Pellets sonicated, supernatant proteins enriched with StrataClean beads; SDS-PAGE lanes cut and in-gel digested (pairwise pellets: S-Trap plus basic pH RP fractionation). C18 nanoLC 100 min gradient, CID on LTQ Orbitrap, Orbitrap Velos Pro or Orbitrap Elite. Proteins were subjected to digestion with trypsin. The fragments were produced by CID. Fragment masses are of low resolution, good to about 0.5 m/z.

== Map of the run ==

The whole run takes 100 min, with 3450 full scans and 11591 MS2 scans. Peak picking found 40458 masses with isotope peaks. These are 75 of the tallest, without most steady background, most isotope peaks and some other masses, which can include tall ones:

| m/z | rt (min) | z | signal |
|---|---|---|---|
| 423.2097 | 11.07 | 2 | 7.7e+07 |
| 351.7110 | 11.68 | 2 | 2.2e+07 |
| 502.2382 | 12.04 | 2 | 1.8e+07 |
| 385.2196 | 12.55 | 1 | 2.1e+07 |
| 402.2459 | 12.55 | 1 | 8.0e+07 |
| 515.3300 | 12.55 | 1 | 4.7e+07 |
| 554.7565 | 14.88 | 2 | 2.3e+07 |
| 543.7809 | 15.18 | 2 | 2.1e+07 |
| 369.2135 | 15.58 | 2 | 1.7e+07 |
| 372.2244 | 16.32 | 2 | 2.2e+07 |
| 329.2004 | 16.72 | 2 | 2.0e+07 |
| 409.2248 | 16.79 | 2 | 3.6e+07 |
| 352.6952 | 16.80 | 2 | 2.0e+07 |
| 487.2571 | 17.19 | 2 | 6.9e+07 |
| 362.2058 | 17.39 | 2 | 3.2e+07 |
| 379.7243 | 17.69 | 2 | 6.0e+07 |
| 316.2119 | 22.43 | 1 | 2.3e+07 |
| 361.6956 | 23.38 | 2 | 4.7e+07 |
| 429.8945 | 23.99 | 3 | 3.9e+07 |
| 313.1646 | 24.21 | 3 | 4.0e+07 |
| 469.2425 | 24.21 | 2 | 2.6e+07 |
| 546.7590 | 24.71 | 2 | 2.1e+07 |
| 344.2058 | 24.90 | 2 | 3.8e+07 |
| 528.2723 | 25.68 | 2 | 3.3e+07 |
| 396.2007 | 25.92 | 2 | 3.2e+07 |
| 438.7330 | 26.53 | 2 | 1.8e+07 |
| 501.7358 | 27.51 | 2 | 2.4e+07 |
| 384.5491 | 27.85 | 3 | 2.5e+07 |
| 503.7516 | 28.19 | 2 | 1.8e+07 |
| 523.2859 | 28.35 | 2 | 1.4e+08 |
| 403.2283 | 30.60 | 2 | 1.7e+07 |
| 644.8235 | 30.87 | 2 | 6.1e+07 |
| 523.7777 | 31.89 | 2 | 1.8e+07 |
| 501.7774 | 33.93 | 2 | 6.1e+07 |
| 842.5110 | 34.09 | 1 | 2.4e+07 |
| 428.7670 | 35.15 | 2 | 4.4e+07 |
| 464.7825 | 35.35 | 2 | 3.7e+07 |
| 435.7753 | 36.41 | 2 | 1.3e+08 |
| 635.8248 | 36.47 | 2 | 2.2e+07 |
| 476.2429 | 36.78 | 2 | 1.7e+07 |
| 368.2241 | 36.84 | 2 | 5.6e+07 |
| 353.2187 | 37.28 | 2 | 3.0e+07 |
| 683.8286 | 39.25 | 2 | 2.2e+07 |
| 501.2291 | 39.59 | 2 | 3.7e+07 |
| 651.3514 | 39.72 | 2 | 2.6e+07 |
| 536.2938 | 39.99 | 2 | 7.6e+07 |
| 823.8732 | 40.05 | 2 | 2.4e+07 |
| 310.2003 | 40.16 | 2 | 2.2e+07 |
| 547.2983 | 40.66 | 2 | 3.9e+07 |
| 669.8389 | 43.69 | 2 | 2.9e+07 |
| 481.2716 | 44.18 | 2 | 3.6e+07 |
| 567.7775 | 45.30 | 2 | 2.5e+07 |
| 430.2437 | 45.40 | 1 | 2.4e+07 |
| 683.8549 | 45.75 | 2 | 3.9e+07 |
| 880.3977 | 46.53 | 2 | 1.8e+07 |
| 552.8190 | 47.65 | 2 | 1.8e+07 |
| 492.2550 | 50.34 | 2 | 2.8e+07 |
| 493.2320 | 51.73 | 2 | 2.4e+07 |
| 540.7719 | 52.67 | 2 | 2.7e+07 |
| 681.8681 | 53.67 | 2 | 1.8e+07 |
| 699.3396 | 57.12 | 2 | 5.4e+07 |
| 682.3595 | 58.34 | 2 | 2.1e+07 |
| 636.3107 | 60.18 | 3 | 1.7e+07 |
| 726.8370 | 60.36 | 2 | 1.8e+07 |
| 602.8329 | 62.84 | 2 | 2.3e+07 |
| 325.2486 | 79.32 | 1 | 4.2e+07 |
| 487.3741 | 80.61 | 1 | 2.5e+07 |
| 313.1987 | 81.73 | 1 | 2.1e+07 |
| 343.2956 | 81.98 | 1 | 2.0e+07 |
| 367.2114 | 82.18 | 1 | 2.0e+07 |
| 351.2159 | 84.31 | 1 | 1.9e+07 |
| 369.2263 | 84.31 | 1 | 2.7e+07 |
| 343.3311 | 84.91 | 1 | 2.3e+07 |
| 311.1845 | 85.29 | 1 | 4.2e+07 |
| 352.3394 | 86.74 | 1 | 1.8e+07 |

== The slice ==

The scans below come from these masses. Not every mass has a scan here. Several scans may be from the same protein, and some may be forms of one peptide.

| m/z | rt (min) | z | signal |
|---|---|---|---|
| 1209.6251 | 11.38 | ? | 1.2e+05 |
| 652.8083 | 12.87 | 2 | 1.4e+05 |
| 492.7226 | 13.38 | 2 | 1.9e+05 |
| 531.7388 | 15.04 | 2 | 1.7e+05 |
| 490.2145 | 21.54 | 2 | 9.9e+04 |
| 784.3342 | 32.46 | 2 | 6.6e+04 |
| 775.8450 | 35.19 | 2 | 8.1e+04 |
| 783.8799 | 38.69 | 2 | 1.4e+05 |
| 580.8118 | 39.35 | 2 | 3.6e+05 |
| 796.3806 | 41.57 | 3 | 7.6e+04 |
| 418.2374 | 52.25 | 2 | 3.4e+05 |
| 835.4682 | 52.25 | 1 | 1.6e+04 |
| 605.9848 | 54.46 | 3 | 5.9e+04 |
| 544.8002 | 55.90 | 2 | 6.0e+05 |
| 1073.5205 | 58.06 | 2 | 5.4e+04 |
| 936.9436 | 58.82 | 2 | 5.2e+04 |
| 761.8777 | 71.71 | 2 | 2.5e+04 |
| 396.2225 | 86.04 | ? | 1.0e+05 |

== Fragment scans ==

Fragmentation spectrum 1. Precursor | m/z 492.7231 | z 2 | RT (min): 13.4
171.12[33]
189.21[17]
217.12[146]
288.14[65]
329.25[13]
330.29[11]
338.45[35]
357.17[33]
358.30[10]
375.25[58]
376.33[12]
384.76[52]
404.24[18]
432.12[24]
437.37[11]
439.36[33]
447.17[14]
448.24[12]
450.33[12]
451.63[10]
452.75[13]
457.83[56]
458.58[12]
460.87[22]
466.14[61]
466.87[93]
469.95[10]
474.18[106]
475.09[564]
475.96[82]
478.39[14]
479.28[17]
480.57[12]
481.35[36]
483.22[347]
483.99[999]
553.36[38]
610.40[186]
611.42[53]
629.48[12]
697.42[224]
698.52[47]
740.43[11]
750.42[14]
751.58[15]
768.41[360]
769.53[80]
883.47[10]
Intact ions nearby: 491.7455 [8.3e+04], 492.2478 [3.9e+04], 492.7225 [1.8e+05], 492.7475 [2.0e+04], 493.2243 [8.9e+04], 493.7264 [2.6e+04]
Candidate sequences:
#1 TDASGNTYR: 99%
Source protein: Putative cell wall binding repeat-containing protein (SAMN02745229_04032, A0A1M6G673, Butyrivibrio fibrisolvens)
Ions assigned:
* 217.12 = b2
* 288.14 = b3
* 338.45 = y2
* 357.17 = b4-H2O
* 358.30 = b4-H2O isotope
* 375.25 = b4
* 376.33 = b4 isotope
* 384.76 = y7++
* 432.12 = b5
* 439.36 = y3
* 483.99 = precursor-H2O++
* 553.36 = y4
* 610.40 = y5
* 611.42 = y5 isotope
* 697.42 = y6
* 698.52 = y6 isotope
* 768.41 = y7
* 769.53 = y7 isotope

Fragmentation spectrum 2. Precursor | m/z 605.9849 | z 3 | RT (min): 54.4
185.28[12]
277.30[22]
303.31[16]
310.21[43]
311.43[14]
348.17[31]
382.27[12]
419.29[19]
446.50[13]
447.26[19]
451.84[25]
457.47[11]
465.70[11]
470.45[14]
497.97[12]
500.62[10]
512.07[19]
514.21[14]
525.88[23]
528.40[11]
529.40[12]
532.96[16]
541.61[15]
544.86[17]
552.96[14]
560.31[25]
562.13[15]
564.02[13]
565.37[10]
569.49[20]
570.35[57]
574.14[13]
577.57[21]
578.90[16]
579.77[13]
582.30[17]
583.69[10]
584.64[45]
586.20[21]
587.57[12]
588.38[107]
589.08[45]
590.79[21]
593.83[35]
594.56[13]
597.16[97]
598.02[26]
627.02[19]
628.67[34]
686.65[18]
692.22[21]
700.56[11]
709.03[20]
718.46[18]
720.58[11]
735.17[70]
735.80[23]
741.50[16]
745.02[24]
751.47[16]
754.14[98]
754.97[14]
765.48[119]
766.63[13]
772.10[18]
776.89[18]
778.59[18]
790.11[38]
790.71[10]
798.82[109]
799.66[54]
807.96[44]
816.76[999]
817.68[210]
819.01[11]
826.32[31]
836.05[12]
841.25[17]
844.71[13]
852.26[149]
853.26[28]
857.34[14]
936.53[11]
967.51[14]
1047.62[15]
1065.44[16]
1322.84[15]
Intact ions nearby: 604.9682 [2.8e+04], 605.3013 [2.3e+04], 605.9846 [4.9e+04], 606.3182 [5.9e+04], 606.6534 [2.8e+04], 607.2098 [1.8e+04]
Candidate sequences:
#1 IAYSEIITVGTDKDYK: 99%
Source protein: Putative cell wall binding repeat-containing protein (SAMN02745229_04032, A0A1M6G673, Butyrivibrio fibrisolvens)
Ions assigned:
* 277.30 = y4++
* 310.21 = y2
* 348.17 = b3
* 570.35 = y10++
* 735.17 = y13++
* 745.02 = b14-H2O++
* 754.14 = b14++
* 816.76 = y14++
* 826.32 = y7
* 852.26 = y15++

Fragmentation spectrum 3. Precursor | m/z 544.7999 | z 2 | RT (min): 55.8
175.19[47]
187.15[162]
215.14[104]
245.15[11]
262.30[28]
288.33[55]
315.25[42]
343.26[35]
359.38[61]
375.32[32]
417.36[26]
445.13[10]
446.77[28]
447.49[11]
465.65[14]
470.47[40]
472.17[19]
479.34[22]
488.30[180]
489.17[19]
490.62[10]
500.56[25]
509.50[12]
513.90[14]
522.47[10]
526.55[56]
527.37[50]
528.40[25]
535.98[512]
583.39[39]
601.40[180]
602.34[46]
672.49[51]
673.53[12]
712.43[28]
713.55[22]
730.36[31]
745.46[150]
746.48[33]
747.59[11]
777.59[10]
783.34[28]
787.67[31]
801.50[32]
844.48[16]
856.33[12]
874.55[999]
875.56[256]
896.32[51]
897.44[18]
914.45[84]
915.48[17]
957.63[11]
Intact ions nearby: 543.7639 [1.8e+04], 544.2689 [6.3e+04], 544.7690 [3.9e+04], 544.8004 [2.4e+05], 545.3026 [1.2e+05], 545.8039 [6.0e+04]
Candidate sequences:
#1 TISDAIEAIR: 99%
Source protein: Putative cell wall binding repeat-containing protein (SAMN02745229_04032, A0A1M6G673, Butyrivibrio fibrisolvens)
Ions assigned:
* 175.19 = y1
* 187.15 = a2
* 215.14 = b2
* 288.33 = y2
* 359.38 = y3
* 417.36 = b4
* 488.30 = b5 or y4
* 535.98 = precursor-H2O++
* 601.40 = y5 or b6
* 672.49 = y6
* 673.53 = y6 isotope
* 712.43 = b7-H2O
* 730.36 = b7
* 801.50 = b8
* 874.55 = y8
* 875.56 = y8 isotope
* 914.45 = b9
* 915.48 = b9 isotope

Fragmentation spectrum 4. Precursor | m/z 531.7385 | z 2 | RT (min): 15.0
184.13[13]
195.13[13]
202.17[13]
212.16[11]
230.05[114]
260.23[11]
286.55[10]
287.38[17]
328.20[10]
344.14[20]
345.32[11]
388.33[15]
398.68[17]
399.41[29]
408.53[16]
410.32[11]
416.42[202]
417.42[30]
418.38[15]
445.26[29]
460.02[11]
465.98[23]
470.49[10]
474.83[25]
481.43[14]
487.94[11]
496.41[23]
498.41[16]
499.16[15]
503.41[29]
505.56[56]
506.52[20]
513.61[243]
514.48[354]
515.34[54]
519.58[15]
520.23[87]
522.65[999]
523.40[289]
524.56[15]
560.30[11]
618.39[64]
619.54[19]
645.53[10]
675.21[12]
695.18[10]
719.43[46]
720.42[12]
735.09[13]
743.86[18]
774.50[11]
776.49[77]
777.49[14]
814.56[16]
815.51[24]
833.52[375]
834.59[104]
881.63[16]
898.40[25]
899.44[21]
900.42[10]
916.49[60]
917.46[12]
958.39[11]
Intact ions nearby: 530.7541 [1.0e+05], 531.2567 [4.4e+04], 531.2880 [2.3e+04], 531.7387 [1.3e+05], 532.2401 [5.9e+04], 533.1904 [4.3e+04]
Candidate sequences:
#1 NDGGTDDQIK: 99%
Source protein: Putative cell wall binding repeat-containing protein (SAMN02745229_04032, A0A1M6G673, Butyrivibrio fibrisolvens)
Ions assigned:
* 230.05 = b2
* 344.14 = b4
* 445.26 = b5
* 465.98 = y9-H2O++
* 474.83 = y9++
* 503.41 = y4
* 522.65 = precursor-H2O++
* 618.39 = y5
* 619.54 = y5 isotope
* 719.43 = y6
* 720.42 = y6 isotope
* 776.49 = y7
* 777.49 = y7 isotope
* 815.51 = y8-H2O
* 833.52 = y8
* 834.59 = y8 isotope
* 898.40 = b9-H2O
* 916.49 = b9
* 917.46 = b9 isotope

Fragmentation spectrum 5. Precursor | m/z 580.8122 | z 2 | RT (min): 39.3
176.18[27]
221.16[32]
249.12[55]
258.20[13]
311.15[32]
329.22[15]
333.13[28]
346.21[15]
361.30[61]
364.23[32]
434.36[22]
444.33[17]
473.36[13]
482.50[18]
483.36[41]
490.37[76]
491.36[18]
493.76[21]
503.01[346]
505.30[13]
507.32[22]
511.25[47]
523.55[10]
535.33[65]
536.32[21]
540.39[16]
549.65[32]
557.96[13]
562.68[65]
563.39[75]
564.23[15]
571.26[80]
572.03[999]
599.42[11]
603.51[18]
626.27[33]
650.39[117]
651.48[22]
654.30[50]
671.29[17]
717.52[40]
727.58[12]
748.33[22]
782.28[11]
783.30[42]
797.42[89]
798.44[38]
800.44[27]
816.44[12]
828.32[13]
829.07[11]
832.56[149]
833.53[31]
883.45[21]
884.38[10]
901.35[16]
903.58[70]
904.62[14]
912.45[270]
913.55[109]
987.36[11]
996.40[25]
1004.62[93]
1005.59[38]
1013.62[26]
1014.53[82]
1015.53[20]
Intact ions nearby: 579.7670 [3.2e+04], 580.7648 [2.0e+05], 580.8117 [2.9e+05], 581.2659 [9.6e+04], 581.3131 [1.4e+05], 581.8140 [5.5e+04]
Candidate sequences:
#1 GVTADNLETIK: 99%
Source protein: Putative cell wall binding repeat-containing protein (SAMN02745229_04032, A0A1M6G673, Butyrivibrio fibrisolvens)
Ions assigned:
* 361.30 = y3
* 444.33 = b5
* 490.37 = y4
* 491.36 = y4 isotope
* 503.01 = y9++
* 572.03 = precursor-H2O++
* 654.30 = b7-NH3
* 717.52 = y6
* 800.44 = b8
* 832.56 = y7
* 833.53 = y7 isotope
* 883.45 = b9-H2O
* 903.58 = y8
* 904.62 = y8 isotope
* 1004.62 = y9
* 1005.59 = y9 isotope
* 1014.53 = b10
* 1015.53 = b10 isotope

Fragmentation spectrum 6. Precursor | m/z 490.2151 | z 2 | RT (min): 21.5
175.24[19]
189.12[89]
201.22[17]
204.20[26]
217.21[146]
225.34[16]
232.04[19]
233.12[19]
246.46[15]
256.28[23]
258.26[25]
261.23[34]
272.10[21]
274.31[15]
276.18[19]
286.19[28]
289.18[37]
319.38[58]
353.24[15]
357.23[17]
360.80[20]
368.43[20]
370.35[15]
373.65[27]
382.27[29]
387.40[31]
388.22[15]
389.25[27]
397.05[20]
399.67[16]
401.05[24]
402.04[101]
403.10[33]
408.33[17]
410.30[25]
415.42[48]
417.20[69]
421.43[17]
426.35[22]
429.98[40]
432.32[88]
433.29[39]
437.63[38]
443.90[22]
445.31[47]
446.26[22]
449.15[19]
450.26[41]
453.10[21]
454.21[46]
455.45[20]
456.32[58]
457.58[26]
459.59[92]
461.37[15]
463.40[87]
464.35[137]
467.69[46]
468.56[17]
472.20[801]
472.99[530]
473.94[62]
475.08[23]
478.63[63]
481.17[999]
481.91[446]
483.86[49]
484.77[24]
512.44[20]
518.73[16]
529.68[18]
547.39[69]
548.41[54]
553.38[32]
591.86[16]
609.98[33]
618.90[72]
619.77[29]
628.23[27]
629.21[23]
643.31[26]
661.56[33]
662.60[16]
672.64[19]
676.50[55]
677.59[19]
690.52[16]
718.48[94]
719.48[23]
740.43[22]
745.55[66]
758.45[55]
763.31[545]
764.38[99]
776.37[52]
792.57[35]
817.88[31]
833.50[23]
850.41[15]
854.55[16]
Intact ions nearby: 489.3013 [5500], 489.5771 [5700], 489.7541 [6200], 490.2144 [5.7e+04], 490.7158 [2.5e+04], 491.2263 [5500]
Candidate sequences:
#1 DTSEDLDGK: 99%
Source protein: Putative cell wall binding repeat-containing protein (SAMN02745229_04032, A0A1M6G673, Butyrivibrio fibrisolvens)
Ions assigned:
* 189.12 = a2
* 204.20 = y2
* 217.21 = b2
* 286.19 = b3-H2O
* 319.38 = y3
* 432.32 = y4
* 481.17 = precursor-H2O++
* 547.39 = y5
* 643.31 = b6-H2O
* 676.50 = y6
* 677.59 = y6 isotope
* 745.55 = y7-H2O
* 758.45 = b7-H2O
* 763.31 = y7
* 764.38 = y7 isotope
* 776.37 = b7
* 833.50 = b8

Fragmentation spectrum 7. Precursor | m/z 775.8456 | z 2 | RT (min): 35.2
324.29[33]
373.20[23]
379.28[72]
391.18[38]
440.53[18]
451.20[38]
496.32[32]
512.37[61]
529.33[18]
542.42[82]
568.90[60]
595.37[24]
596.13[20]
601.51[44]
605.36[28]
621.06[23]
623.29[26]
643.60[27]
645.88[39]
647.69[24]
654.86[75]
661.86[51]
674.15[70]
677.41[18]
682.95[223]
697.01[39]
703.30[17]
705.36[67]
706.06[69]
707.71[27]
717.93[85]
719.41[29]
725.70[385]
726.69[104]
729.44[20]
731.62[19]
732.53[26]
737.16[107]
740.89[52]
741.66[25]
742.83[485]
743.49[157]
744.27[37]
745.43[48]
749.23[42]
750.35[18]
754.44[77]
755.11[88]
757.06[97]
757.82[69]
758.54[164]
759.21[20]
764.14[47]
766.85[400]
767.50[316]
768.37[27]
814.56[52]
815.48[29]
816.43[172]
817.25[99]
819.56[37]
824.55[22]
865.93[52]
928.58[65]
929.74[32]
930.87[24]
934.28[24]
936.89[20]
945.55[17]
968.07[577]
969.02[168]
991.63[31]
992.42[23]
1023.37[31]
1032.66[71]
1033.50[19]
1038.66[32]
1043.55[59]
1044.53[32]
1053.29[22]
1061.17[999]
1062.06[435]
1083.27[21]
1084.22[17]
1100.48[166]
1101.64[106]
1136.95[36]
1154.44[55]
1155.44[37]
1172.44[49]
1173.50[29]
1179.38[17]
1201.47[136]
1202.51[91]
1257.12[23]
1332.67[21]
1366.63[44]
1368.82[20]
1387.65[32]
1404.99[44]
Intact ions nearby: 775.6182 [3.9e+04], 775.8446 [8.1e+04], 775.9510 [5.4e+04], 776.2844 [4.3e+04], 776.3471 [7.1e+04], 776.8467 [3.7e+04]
Candidate sequences:
#1 VSYTGDNGNTYTMK: 99%
Source protein: Putative cell wall binding repeat-containing protein (SAMN02745229_04032, A0A1M6G673, Butyrivibrio fibrisolvens)
Ions assigned:
* 379.28 = y3
* 451.20 = b4
* 542.42 = y4
* 595.37 = a6
* 605.36 = b6-H2O
* 623.29 = b6
* 682.95 = y12++
* 737.16 = b7
* 757.06 = y6
* 766.85 = precursor-H2O++
* 1043.55 = y9
* 1044.53 = y9 isotope
* 1100.48 = y10
* 1101.64 = y10 isotope
* 1154.44 = b11-H2O
* 1172.44 = b11
* 1173.50 = b11 isotope
* 1201.47 = y11
* 1202.51 = y11 isotope
* 1387.65 = b13-NH3

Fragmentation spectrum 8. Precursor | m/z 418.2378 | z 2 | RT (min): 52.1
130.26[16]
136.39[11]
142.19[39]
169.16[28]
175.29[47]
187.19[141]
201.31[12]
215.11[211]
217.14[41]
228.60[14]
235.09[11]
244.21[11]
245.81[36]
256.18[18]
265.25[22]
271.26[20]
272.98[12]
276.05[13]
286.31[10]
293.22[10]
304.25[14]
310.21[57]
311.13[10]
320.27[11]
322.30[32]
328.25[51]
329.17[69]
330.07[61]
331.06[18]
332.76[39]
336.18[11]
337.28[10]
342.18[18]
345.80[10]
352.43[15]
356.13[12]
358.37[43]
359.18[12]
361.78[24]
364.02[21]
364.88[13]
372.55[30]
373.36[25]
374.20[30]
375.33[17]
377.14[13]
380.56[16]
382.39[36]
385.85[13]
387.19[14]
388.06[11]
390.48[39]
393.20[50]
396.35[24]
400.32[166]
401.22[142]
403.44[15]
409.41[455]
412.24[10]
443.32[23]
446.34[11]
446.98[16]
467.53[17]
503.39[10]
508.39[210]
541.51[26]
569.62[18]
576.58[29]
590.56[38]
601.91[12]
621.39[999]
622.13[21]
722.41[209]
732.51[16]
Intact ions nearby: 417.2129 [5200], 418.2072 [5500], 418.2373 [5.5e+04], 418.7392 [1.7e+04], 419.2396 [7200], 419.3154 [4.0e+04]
Candidate sequences:
#1 ITLDAFR: 99%
Source protein: Putative cell wall binding repeat-containing protein (SAMN02745229_04032, A0A1M6G673, Butyrivibrio fibrisolvens)
Ions assigned:
* 175.29 = y1
* 187.19 = a2
* 215.11 = b2
* 310.21 = b3-H2O
* 322.30 = y2
* 328.25 = b3
* 361.78 = y6++
* 393.20 = y3
* 409.41 = precursor-H2O++
* 443.32 = b4
* 508.39 = y4
* 621.39 = y5
* 722.41 = y6

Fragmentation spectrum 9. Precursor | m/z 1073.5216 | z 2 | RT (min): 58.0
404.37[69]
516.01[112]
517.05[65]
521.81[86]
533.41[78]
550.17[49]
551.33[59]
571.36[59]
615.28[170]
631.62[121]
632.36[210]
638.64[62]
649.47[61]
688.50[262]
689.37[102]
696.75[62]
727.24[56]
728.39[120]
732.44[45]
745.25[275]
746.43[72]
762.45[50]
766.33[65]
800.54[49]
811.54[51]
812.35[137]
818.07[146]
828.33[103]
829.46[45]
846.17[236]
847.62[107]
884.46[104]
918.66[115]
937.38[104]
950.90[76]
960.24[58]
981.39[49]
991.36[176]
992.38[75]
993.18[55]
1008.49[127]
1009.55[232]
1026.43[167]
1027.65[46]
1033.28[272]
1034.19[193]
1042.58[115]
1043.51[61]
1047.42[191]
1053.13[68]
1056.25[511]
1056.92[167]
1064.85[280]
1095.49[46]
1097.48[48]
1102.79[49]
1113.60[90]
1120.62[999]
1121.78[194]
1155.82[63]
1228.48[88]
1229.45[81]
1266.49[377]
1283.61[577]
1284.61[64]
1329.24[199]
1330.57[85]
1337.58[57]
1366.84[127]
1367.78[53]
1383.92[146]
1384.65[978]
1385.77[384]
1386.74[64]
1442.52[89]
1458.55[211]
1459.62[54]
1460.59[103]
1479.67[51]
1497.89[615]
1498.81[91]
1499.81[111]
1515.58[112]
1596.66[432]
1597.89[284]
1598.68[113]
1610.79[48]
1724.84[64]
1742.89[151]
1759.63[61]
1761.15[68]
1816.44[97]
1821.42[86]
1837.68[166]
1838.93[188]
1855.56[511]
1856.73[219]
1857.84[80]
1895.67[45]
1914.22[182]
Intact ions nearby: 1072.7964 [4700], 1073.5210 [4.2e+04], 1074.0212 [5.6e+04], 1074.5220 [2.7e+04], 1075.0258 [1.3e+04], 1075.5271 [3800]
Candidate sequences:
#1 NNTGYVLTYSDTEGNIIGSK: 99%
Source protein: Putative cell wall binding repeat-containing protein (SAMN02745229_04032, A0A1M6G673, Butyrivibrio fibrisolvens)
Ions assigned:
* 404.37 = y4
* 550.17 = b5
* 632.36 = b6-NH3
* 649.47 = b6
* 688.50 = y7
* 689.37 = y7 isotope
* 745.25 = b7-NH3
* 746.43 = b7-NH3 isotope
* 762.45 = b7
* 846.17 = b8-NH3
* 918.66 = y9
* 1008.49 = b9-H2O
* 1009.55 = b9-NH3
* 1026.43 = b9
* 1033.28 = y10
* 1034.19 = y10 isotope
* 1095.49 = b10-H2O
* 1113.60 = b10
* 1120.62 = y11
* 1121.78 = y11 isotope
* 1228.48 = b11
* 1229.45 = b11 isotope
* 1266.49 = y12-NH3
* 1283.61 = y12
* 1284.61 = y12 isotope
* 1384.65 = y13
* 1385.77 = y13 isotope
* 1458.55 = b13
* 1459.62 = b13 isotope
* 1479.67 = y14-H2O
* 1497.89 = y14
* 1498.81 = y14 isotope
* 1515.58 = b14
* 1596.66 = y15
* 1724.84 = b16-H2O
* 1742.89 = b16 or y16-NH3
* 1759.63 = y16
* 1837.68 = b17-H2O
* 1855.56 = b17
* 1856.73 = b17 isotope

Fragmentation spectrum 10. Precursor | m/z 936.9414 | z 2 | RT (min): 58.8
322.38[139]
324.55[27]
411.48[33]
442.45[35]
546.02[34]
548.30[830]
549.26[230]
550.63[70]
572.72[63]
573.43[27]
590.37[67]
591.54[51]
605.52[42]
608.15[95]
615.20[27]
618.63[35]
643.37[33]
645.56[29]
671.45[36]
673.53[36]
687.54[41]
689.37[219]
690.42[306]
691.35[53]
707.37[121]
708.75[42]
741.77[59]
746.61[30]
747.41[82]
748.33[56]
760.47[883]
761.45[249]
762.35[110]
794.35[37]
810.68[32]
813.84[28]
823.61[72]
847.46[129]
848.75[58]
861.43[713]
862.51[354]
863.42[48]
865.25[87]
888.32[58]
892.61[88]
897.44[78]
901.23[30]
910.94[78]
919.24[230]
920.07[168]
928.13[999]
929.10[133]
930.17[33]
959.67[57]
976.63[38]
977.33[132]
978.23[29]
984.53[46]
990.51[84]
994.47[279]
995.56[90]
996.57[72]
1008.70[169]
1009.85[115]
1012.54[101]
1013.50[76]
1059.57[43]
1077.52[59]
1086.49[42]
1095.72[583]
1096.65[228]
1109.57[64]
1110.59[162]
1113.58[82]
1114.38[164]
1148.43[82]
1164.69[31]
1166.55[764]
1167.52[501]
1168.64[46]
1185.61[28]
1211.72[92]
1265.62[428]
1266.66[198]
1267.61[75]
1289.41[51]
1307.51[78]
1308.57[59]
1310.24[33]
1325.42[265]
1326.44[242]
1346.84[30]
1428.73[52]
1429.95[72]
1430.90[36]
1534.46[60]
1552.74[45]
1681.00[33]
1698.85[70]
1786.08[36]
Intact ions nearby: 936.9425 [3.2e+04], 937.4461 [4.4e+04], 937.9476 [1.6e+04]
Candidate sequences:
#1 AGTNTYVGTFTPDPEFR: 99%
Source protein: Putative cell wall binding repeat-containing protein (SAMN02745229_04032, A0A1M6G673, Butyrivibrio fibrisolvens)
Ions assigned:
* 322.38 = y2
* 548.30 = y4
* 549.26 = y4 isotope
* 590.37 = b6-H2O
* 608.15 = b6
* 689.37 = b7-H2O
* 690.42 = b7-NH3
* 691.35 = b7-NH3 isotope
* 707.37 = b7
* 747.41 = b8-NH3
* 760.47 = y6
* 761.45 = y6 isotope
* 847.46 = b9-H2O
* 861.43 = y7
* 862.51 = y7 isotope
* 865.25 = b9
* 892.61 = y16-H2O++
* 928.13 = precursor-H2O++
* 984.53 = a10
* 990.51 = y8-H2O
* 994.47 = b10-H2O
* 1008.70 = y8
* 1009.85 = y8 isotope
* 1012.54 = b10
* 1013.50 = b10 isotope
* 1109.57 = y9
* 1113.58 = b11
* 1148.43 = y10-H2O
* 1166.55 = y10
* 1167.52 = y10 isotope
* 1265.62 = y11
* 1266.66 = y11 isotope
* 1307.51 = b13-H2O
* 1325.42 = b13
* 1326.44 = b13 isotope
* 1428.73 = y12
* 1698.85 = b16

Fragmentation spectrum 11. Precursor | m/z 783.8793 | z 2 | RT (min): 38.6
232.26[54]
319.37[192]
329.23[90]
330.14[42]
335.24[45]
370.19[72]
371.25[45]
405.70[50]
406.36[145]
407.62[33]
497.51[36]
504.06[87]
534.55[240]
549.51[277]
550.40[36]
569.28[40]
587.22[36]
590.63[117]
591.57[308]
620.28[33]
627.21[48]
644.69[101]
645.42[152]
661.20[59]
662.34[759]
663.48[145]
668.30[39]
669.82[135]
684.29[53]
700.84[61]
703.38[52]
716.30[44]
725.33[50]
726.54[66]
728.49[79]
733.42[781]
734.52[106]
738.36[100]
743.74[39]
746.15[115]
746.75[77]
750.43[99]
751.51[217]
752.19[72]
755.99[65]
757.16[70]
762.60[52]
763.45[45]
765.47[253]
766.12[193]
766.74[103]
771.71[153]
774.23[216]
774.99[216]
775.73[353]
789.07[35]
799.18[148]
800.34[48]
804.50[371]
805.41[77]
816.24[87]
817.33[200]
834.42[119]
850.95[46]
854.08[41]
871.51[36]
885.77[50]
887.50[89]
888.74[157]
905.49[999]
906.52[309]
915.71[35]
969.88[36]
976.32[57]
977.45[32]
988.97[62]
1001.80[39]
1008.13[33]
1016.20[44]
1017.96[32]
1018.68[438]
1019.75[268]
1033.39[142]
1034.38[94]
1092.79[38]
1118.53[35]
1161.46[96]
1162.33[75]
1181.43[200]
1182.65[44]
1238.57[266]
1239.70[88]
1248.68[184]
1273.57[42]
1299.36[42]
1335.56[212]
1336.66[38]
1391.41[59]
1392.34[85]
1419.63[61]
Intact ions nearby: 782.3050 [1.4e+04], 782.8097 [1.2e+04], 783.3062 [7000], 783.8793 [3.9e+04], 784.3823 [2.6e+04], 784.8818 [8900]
Candidate sequences:
#1 NDVGYITAAQQSSGR: 99%
Source protein: Putative cell wall binding repeat-containing protein (SAMN02745229_04032, A0A1M6G673, Butyrivibrio fibrisolvens)
Ions assigned:
* 232.26 = y2
* 319.37 = y3
* 329.23 = b3
* 406.36 = y4
* 534.55 = y5
* 549.51 = b5
* 550.40 = b5 isotope
* 591.57 = y11++
* 645.42 = b6-NH3 or y6-NH3
* 662.34 = y6 or b6
* 716.30 = y7-NH3
* 733.42 = y7
* 734.52 = y7 isotope
* 774.99 = precursor-H2O++
* 804.50 = y8
* 805.41 = y8 isotope
* 817.33 = b8-NH3
* 834.42 = b8
* 887.50 = b9-H2O or y9-H2O
* 905.49 = y9
* 906.52 = y9 isotope
* 1018.68 = y10
* 1019.75 = y10 isotope
* 1033.39 = b10
* 1034.38 = b10 isotope
* 1161.46 = b11
* 1162.33 = b11 isotope
* 1181.43 = y11
* 1238.57 = y12
* 1239.70 = y12 isotope
* 1248.68 = b12
* 1335.56 = b13
* 1336.66 = b13 isotope

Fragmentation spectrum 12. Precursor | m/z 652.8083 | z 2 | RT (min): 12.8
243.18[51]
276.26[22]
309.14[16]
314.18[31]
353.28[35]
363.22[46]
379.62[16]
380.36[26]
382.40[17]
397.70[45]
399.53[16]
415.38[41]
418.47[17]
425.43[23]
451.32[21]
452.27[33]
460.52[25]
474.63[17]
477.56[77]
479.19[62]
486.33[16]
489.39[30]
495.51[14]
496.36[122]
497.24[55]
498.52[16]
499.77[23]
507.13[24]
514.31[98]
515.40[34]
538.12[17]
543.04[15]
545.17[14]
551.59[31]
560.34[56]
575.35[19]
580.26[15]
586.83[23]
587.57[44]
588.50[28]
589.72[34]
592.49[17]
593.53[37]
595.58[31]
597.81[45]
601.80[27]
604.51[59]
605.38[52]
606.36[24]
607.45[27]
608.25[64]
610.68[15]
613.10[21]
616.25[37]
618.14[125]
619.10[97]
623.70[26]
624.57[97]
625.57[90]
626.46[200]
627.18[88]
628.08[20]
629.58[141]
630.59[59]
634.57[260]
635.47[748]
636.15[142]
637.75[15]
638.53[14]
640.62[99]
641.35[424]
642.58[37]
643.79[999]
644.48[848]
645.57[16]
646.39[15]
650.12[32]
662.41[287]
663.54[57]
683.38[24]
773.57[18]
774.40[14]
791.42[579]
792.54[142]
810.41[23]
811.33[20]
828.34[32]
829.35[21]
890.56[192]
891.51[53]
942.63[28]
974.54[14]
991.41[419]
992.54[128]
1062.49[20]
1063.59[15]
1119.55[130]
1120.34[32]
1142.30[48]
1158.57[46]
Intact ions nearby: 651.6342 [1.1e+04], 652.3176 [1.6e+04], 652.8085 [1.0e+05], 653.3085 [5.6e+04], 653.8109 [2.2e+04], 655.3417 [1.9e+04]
Candidate sequences:
#1 NAGATVEGQNSEK: 99%
Source protein: Putative cell wall binding repeat-containing protein (SAMN02745229_04032, A0A1M6G673, Butyrivibrio fibrisolvens)
Ions assigned:
* 243.18 = b3
* 276.26 = y2
* 314.18 = b4
* 363.22 = y3
* 415.38 = b5
* 496.36 = b6-H2O or y9++
* 514.31 = b6
* 515.40 = b6 isotope
* 626.46 = b7-NH3
* 643.79 = precursor-H2O++
* 662.41 = y6
* 663.54 = y6 isotope
* 683.38 = b8-NH3
* 791.42 = y7
* 792.54 = y7 isotope
* 810.41 = b9-H2O
* 828.34 = b9
* 829.35 = b9 isotope
* 890.56 = y8
* 891.51 = y8 isotope
* 942.63 = b10
* 991.41 = y9
* 992.54 = y9 isotope
* 1062.49 = y10
* 1063.59 = y10 isotope
* 1119.55 = y11
* 1158.57 = b12

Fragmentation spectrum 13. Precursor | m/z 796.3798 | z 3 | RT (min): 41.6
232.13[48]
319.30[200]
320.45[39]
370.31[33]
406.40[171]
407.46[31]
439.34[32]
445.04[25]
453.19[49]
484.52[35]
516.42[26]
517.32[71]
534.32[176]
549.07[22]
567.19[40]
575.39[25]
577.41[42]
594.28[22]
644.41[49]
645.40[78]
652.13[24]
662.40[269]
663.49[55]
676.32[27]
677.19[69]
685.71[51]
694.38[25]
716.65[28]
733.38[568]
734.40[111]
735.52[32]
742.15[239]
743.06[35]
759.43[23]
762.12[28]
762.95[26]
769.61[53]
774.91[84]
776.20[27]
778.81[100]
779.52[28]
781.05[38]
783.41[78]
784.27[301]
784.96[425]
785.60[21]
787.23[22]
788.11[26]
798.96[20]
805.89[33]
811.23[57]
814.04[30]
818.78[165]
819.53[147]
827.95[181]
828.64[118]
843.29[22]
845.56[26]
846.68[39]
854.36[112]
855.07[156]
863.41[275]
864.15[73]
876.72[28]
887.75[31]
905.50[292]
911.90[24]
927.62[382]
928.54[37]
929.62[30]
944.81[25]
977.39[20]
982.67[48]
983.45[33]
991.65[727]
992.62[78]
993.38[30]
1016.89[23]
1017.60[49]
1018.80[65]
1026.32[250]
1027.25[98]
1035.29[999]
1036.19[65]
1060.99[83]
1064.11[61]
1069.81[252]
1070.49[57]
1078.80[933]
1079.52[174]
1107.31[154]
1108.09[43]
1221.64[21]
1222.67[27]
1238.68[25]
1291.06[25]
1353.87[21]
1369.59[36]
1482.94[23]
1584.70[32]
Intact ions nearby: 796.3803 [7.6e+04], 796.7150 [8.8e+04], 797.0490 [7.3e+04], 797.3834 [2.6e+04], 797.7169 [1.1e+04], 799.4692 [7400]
Relative to scan 11, this peptide measures about 820.37 Da heavier. The peaks in common include scan 11's y2, y3, y4, y5, y7, y9 and y12. Moved by the same mass: scan 11's b5 to 1369.59 (b12 here).
Candidate sequences:
#1 FNTTDNKNDVGYITAAQQSSGR: 98%
Source protein: Putative cell wall binding repeat-containing protein (SAMN02745229_04032, A0A1M6G673, Butyrivibrio fibrisolvens)
Ions assigned:
* 232.13 = y2
* 319.30 = y3
* 406.40 = y4
* 407.46 = y4 isotope
* 517.32 = y5-NH3
* 534.32 = y5
* 644.41 = y6-H2O
* 645.40 = y6-NH3
* 662.40 = y6
* 663.49 = y6 isotope
* 733.38 = y7
* 734.40 = y7 isotope
* 742.15 = b13++
* 774.91 = y15-H2O++
* 784.27 = y15++
* 827.95 = b15++
* 854.36 = b16-H2O++
* 863.41 = b16++
* 905.50 = y9
* 927.62 = b17++
* 991.65 = b18++
* 1026.32 = b19-H2O++
* 1035.29 = b19++
* 1069.81 = b20-H2O++
* 1078.80 = b20++
* 1107.31 = b21++
* 1221.64 = y12-NH3
* 1238.68 = y12
* 1369.59 = b12

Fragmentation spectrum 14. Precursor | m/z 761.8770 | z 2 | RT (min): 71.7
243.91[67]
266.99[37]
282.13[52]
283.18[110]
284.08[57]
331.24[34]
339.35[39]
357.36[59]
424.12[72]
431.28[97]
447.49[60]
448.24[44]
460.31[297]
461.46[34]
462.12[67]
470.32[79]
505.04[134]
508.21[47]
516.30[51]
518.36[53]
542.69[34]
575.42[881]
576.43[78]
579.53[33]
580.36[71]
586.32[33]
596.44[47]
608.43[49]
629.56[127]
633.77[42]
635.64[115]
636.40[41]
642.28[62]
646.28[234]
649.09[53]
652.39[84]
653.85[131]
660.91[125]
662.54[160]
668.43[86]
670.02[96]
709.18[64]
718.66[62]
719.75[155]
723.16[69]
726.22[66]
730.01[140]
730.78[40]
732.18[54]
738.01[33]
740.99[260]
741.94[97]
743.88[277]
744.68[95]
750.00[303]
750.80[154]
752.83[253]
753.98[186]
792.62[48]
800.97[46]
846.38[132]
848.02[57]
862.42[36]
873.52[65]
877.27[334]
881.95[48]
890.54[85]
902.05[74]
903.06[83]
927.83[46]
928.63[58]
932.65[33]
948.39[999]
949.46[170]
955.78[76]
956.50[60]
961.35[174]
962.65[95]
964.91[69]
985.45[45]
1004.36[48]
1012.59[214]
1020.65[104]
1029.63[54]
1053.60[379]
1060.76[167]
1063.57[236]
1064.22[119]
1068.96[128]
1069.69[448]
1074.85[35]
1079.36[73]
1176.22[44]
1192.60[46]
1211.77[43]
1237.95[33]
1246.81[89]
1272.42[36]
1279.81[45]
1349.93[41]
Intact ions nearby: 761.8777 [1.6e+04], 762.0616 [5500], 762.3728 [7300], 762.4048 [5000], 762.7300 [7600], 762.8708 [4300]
Candidate sequences:
#1 DQLIYMIADPESK: 98%
Source protein: Putative cell wall binding repeat-containing protein (SAMN02745229_04032, A0A1M6G673, Butyrivibrio fibrisolvens)
Ions assigned:
* 339.35 = b3-H2O
* 357.36 = b3
* 460.31 = y4
* 461.46 = y4 isotope
* 470.32 = b4
* 575.42 = y5
* 576.43 = y5 isotope
* 646.28 = y6
* 752.83 = precursor-H2O++
* 873.52 = y8-NH3
* 877.27 = b7
* 890.54 = y8
* 948.39 = b8
* 949.46 = b8 isotope
* 1053.60 = y9
* 1063.57 = b9
* 1279.81 = y11

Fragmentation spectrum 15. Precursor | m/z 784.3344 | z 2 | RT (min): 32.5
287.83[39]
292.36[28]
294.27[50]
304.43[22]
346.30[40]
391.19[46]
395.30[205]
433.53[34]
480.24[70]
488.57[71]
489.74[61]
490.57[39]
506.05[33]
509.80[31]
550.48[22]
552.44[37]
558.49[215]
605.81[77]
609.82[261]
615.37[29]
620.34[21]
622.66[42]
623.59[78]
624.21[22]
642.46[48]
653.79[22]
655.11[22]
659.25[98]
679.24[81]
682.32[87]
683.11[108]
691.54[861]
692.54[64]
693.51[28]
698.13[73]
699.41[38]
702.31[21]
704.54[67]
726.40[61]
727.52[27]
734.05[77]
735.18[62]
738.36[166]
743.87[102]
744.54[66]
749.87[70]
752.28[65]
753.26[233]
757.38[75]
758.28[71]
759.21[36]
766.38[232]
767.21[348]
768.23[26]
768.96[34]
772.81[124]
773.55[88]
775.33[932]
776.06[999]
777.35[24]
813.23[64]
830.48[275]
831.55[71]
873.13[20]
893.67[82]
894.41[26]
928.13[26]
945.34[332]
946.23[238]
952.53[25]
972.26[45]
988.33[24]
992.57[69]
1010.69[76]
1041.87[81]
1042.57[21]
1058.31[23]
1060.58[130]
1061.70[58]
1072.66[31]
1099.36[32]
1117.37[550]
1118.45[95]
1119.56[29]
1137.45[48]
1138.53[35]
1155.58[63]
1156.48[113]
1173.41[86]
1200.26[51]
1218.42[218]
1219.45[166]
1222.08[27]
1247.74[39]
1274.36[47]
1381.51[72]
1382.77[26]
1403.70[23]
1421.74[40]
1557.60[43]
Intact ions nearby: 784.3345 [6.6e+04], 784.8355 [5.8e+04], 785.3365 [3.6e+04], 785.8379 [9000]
Against scan 7, this peptide measures about 16.98 Da heavier. Moved by the same mass, divided by the ion's charge: scan 7's y6 to 773.55, y9 to 1060.58, y10 to 1117.37, y11 to 1218.42, y12++ to 691.54.
Candidate sequences:
#1 VSYTGDN[+0.9840]GNTYTM[+15.9949]K: 99%
Source protein: Putative cell wall binding repeat-containing protein (SAMN02745229_04032, A0A1M6G673, Butyrivibrio fibrisolvens)
Ions assigned:
* 294.27 = y2
* 395.30 = y3
* 480.24 = a5
* 558.49 = y4
* 609.82 = y11++
* 642.46 = y5-NH3
* 659.25 = y5
* 682.32 = y12-H2O++
* 691.54 = y12++
* 738.36 = b7
* 773.55 = y6
* 775.33 = precursor-H2O++
* 777.35 = b8-H2O
* 830.48 = y7
* 831.55 = y7 isotope
* 945.34 = y8
* 946.23 = y8 isotope
* 992.57 = b10-H2O
* 1042.57 = y9-H2O
* 1060.58 = y9
* 1061.70 = y9 isotope
* 1117.37 = y10
* 1118.45 = y10 isotope
* 1155.58 = b11-H2O
* 1156.48 = b11-NH3
* 1173.41 = b11
* 1218.42 = y11
* 1219.45 = y11 isotope
* 1381.51 = y12
* 1403.70 = b13-H2O
* 1421.74 = b13

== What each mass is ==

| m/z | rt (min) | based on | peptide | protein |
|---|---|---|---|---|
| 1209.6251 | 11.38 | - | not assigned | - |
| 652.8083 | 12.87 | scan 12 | NAGATVEGQNSEK | Putative cell wall binding repeat-containing protein (A0A1M6G673) |
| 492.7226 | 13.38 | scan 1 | TDASGNTYR | Putative cell wall binding repeat-containing protein (A0A1M6G673) |
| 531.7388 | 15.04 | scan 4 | NDGGTDDQIK | Putative cell wall binding repeat-containing protein (A0A1M6G673) |
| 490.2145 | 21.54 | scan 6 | DTSEDLDGK | Putative cell wall binding repeat-containing protein (A0A1M6G673) |
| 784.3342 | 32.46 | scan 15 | VSYTGDN[+0.9840]GNTYTM[+15.9949]K | Putative cell wall binding repeat-containing protein (A0A1M6G673) |
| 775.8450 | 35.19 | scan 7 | VSYTGDNGNTYTMK | Putative cell wall binding repeat-containing protein (A0A1M6G673) |
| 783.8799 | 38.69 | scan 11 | NDVGYITAAQQSSGR | Putative cell wall binding repeat-containing protein (A0A1M6G673) |
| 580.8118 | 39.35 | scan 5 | GVTADNLETIK | Putative cell wall binding repeat-containing protein (A0A1M6G673) |
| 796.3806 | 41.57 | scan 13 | FNTTDNKNDVGYITAAQQSSGR | Putative cell wall binding repeat-containing protein (A0A1M6G673) |
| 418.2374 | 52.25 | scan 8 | ITLDAFR | Putative cell wall binding repeat-containing protein (A0A1M6G673) |
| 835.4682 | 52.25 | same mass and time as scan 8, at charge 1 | ITLDAFR | Putative cell wall binding repeat-containing protein (A0A1M6G673) |
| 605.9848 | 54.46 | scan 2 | IAYSEIITVGTDKDYK | Putative cell wall binding repeat-containing protein (A0A1M6G673) |
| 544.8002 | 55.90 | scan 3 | TISDAIEAIR | Putative cell wall binding repeat-containing protein (A0A1M6G673) |
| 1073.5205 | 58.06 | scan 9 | NNTGYVLTYSDTEGNIIGSK | Putative cell wall binding repeat-containing protein (A0A1M6G673) |
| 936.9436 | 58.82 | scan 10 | AGTNTYVGTFTPDPEFR | Putative cell wall binding repeat-containing protein (A0A1M6G673) |
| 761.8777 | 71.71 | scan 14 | DQLIYMIADPESK | Putative cell wall binding repeat-containing protein (A0A1M6G673) |
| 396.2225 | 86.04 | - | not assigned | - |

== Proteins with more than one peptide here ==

- Scans 1, 2, 3, 4, 5, 6, 7, 8, 9, 10, 11, 12, 13, 14 and 15: 14 peptides of Putative cell wall binding repeat-containing protein (SAMN02745229_04032, A0A1M6G673, Butyrivibrio fibrisolvens). These scans cover residues 238-246, 626-651, 886-907, 1032-1038, 1155-1168, 1178-1188, 1245-1264, 1380-1396, 1482-1494, 1732-1741, 1824-1836 and 1849-1857 of its 2089 residues.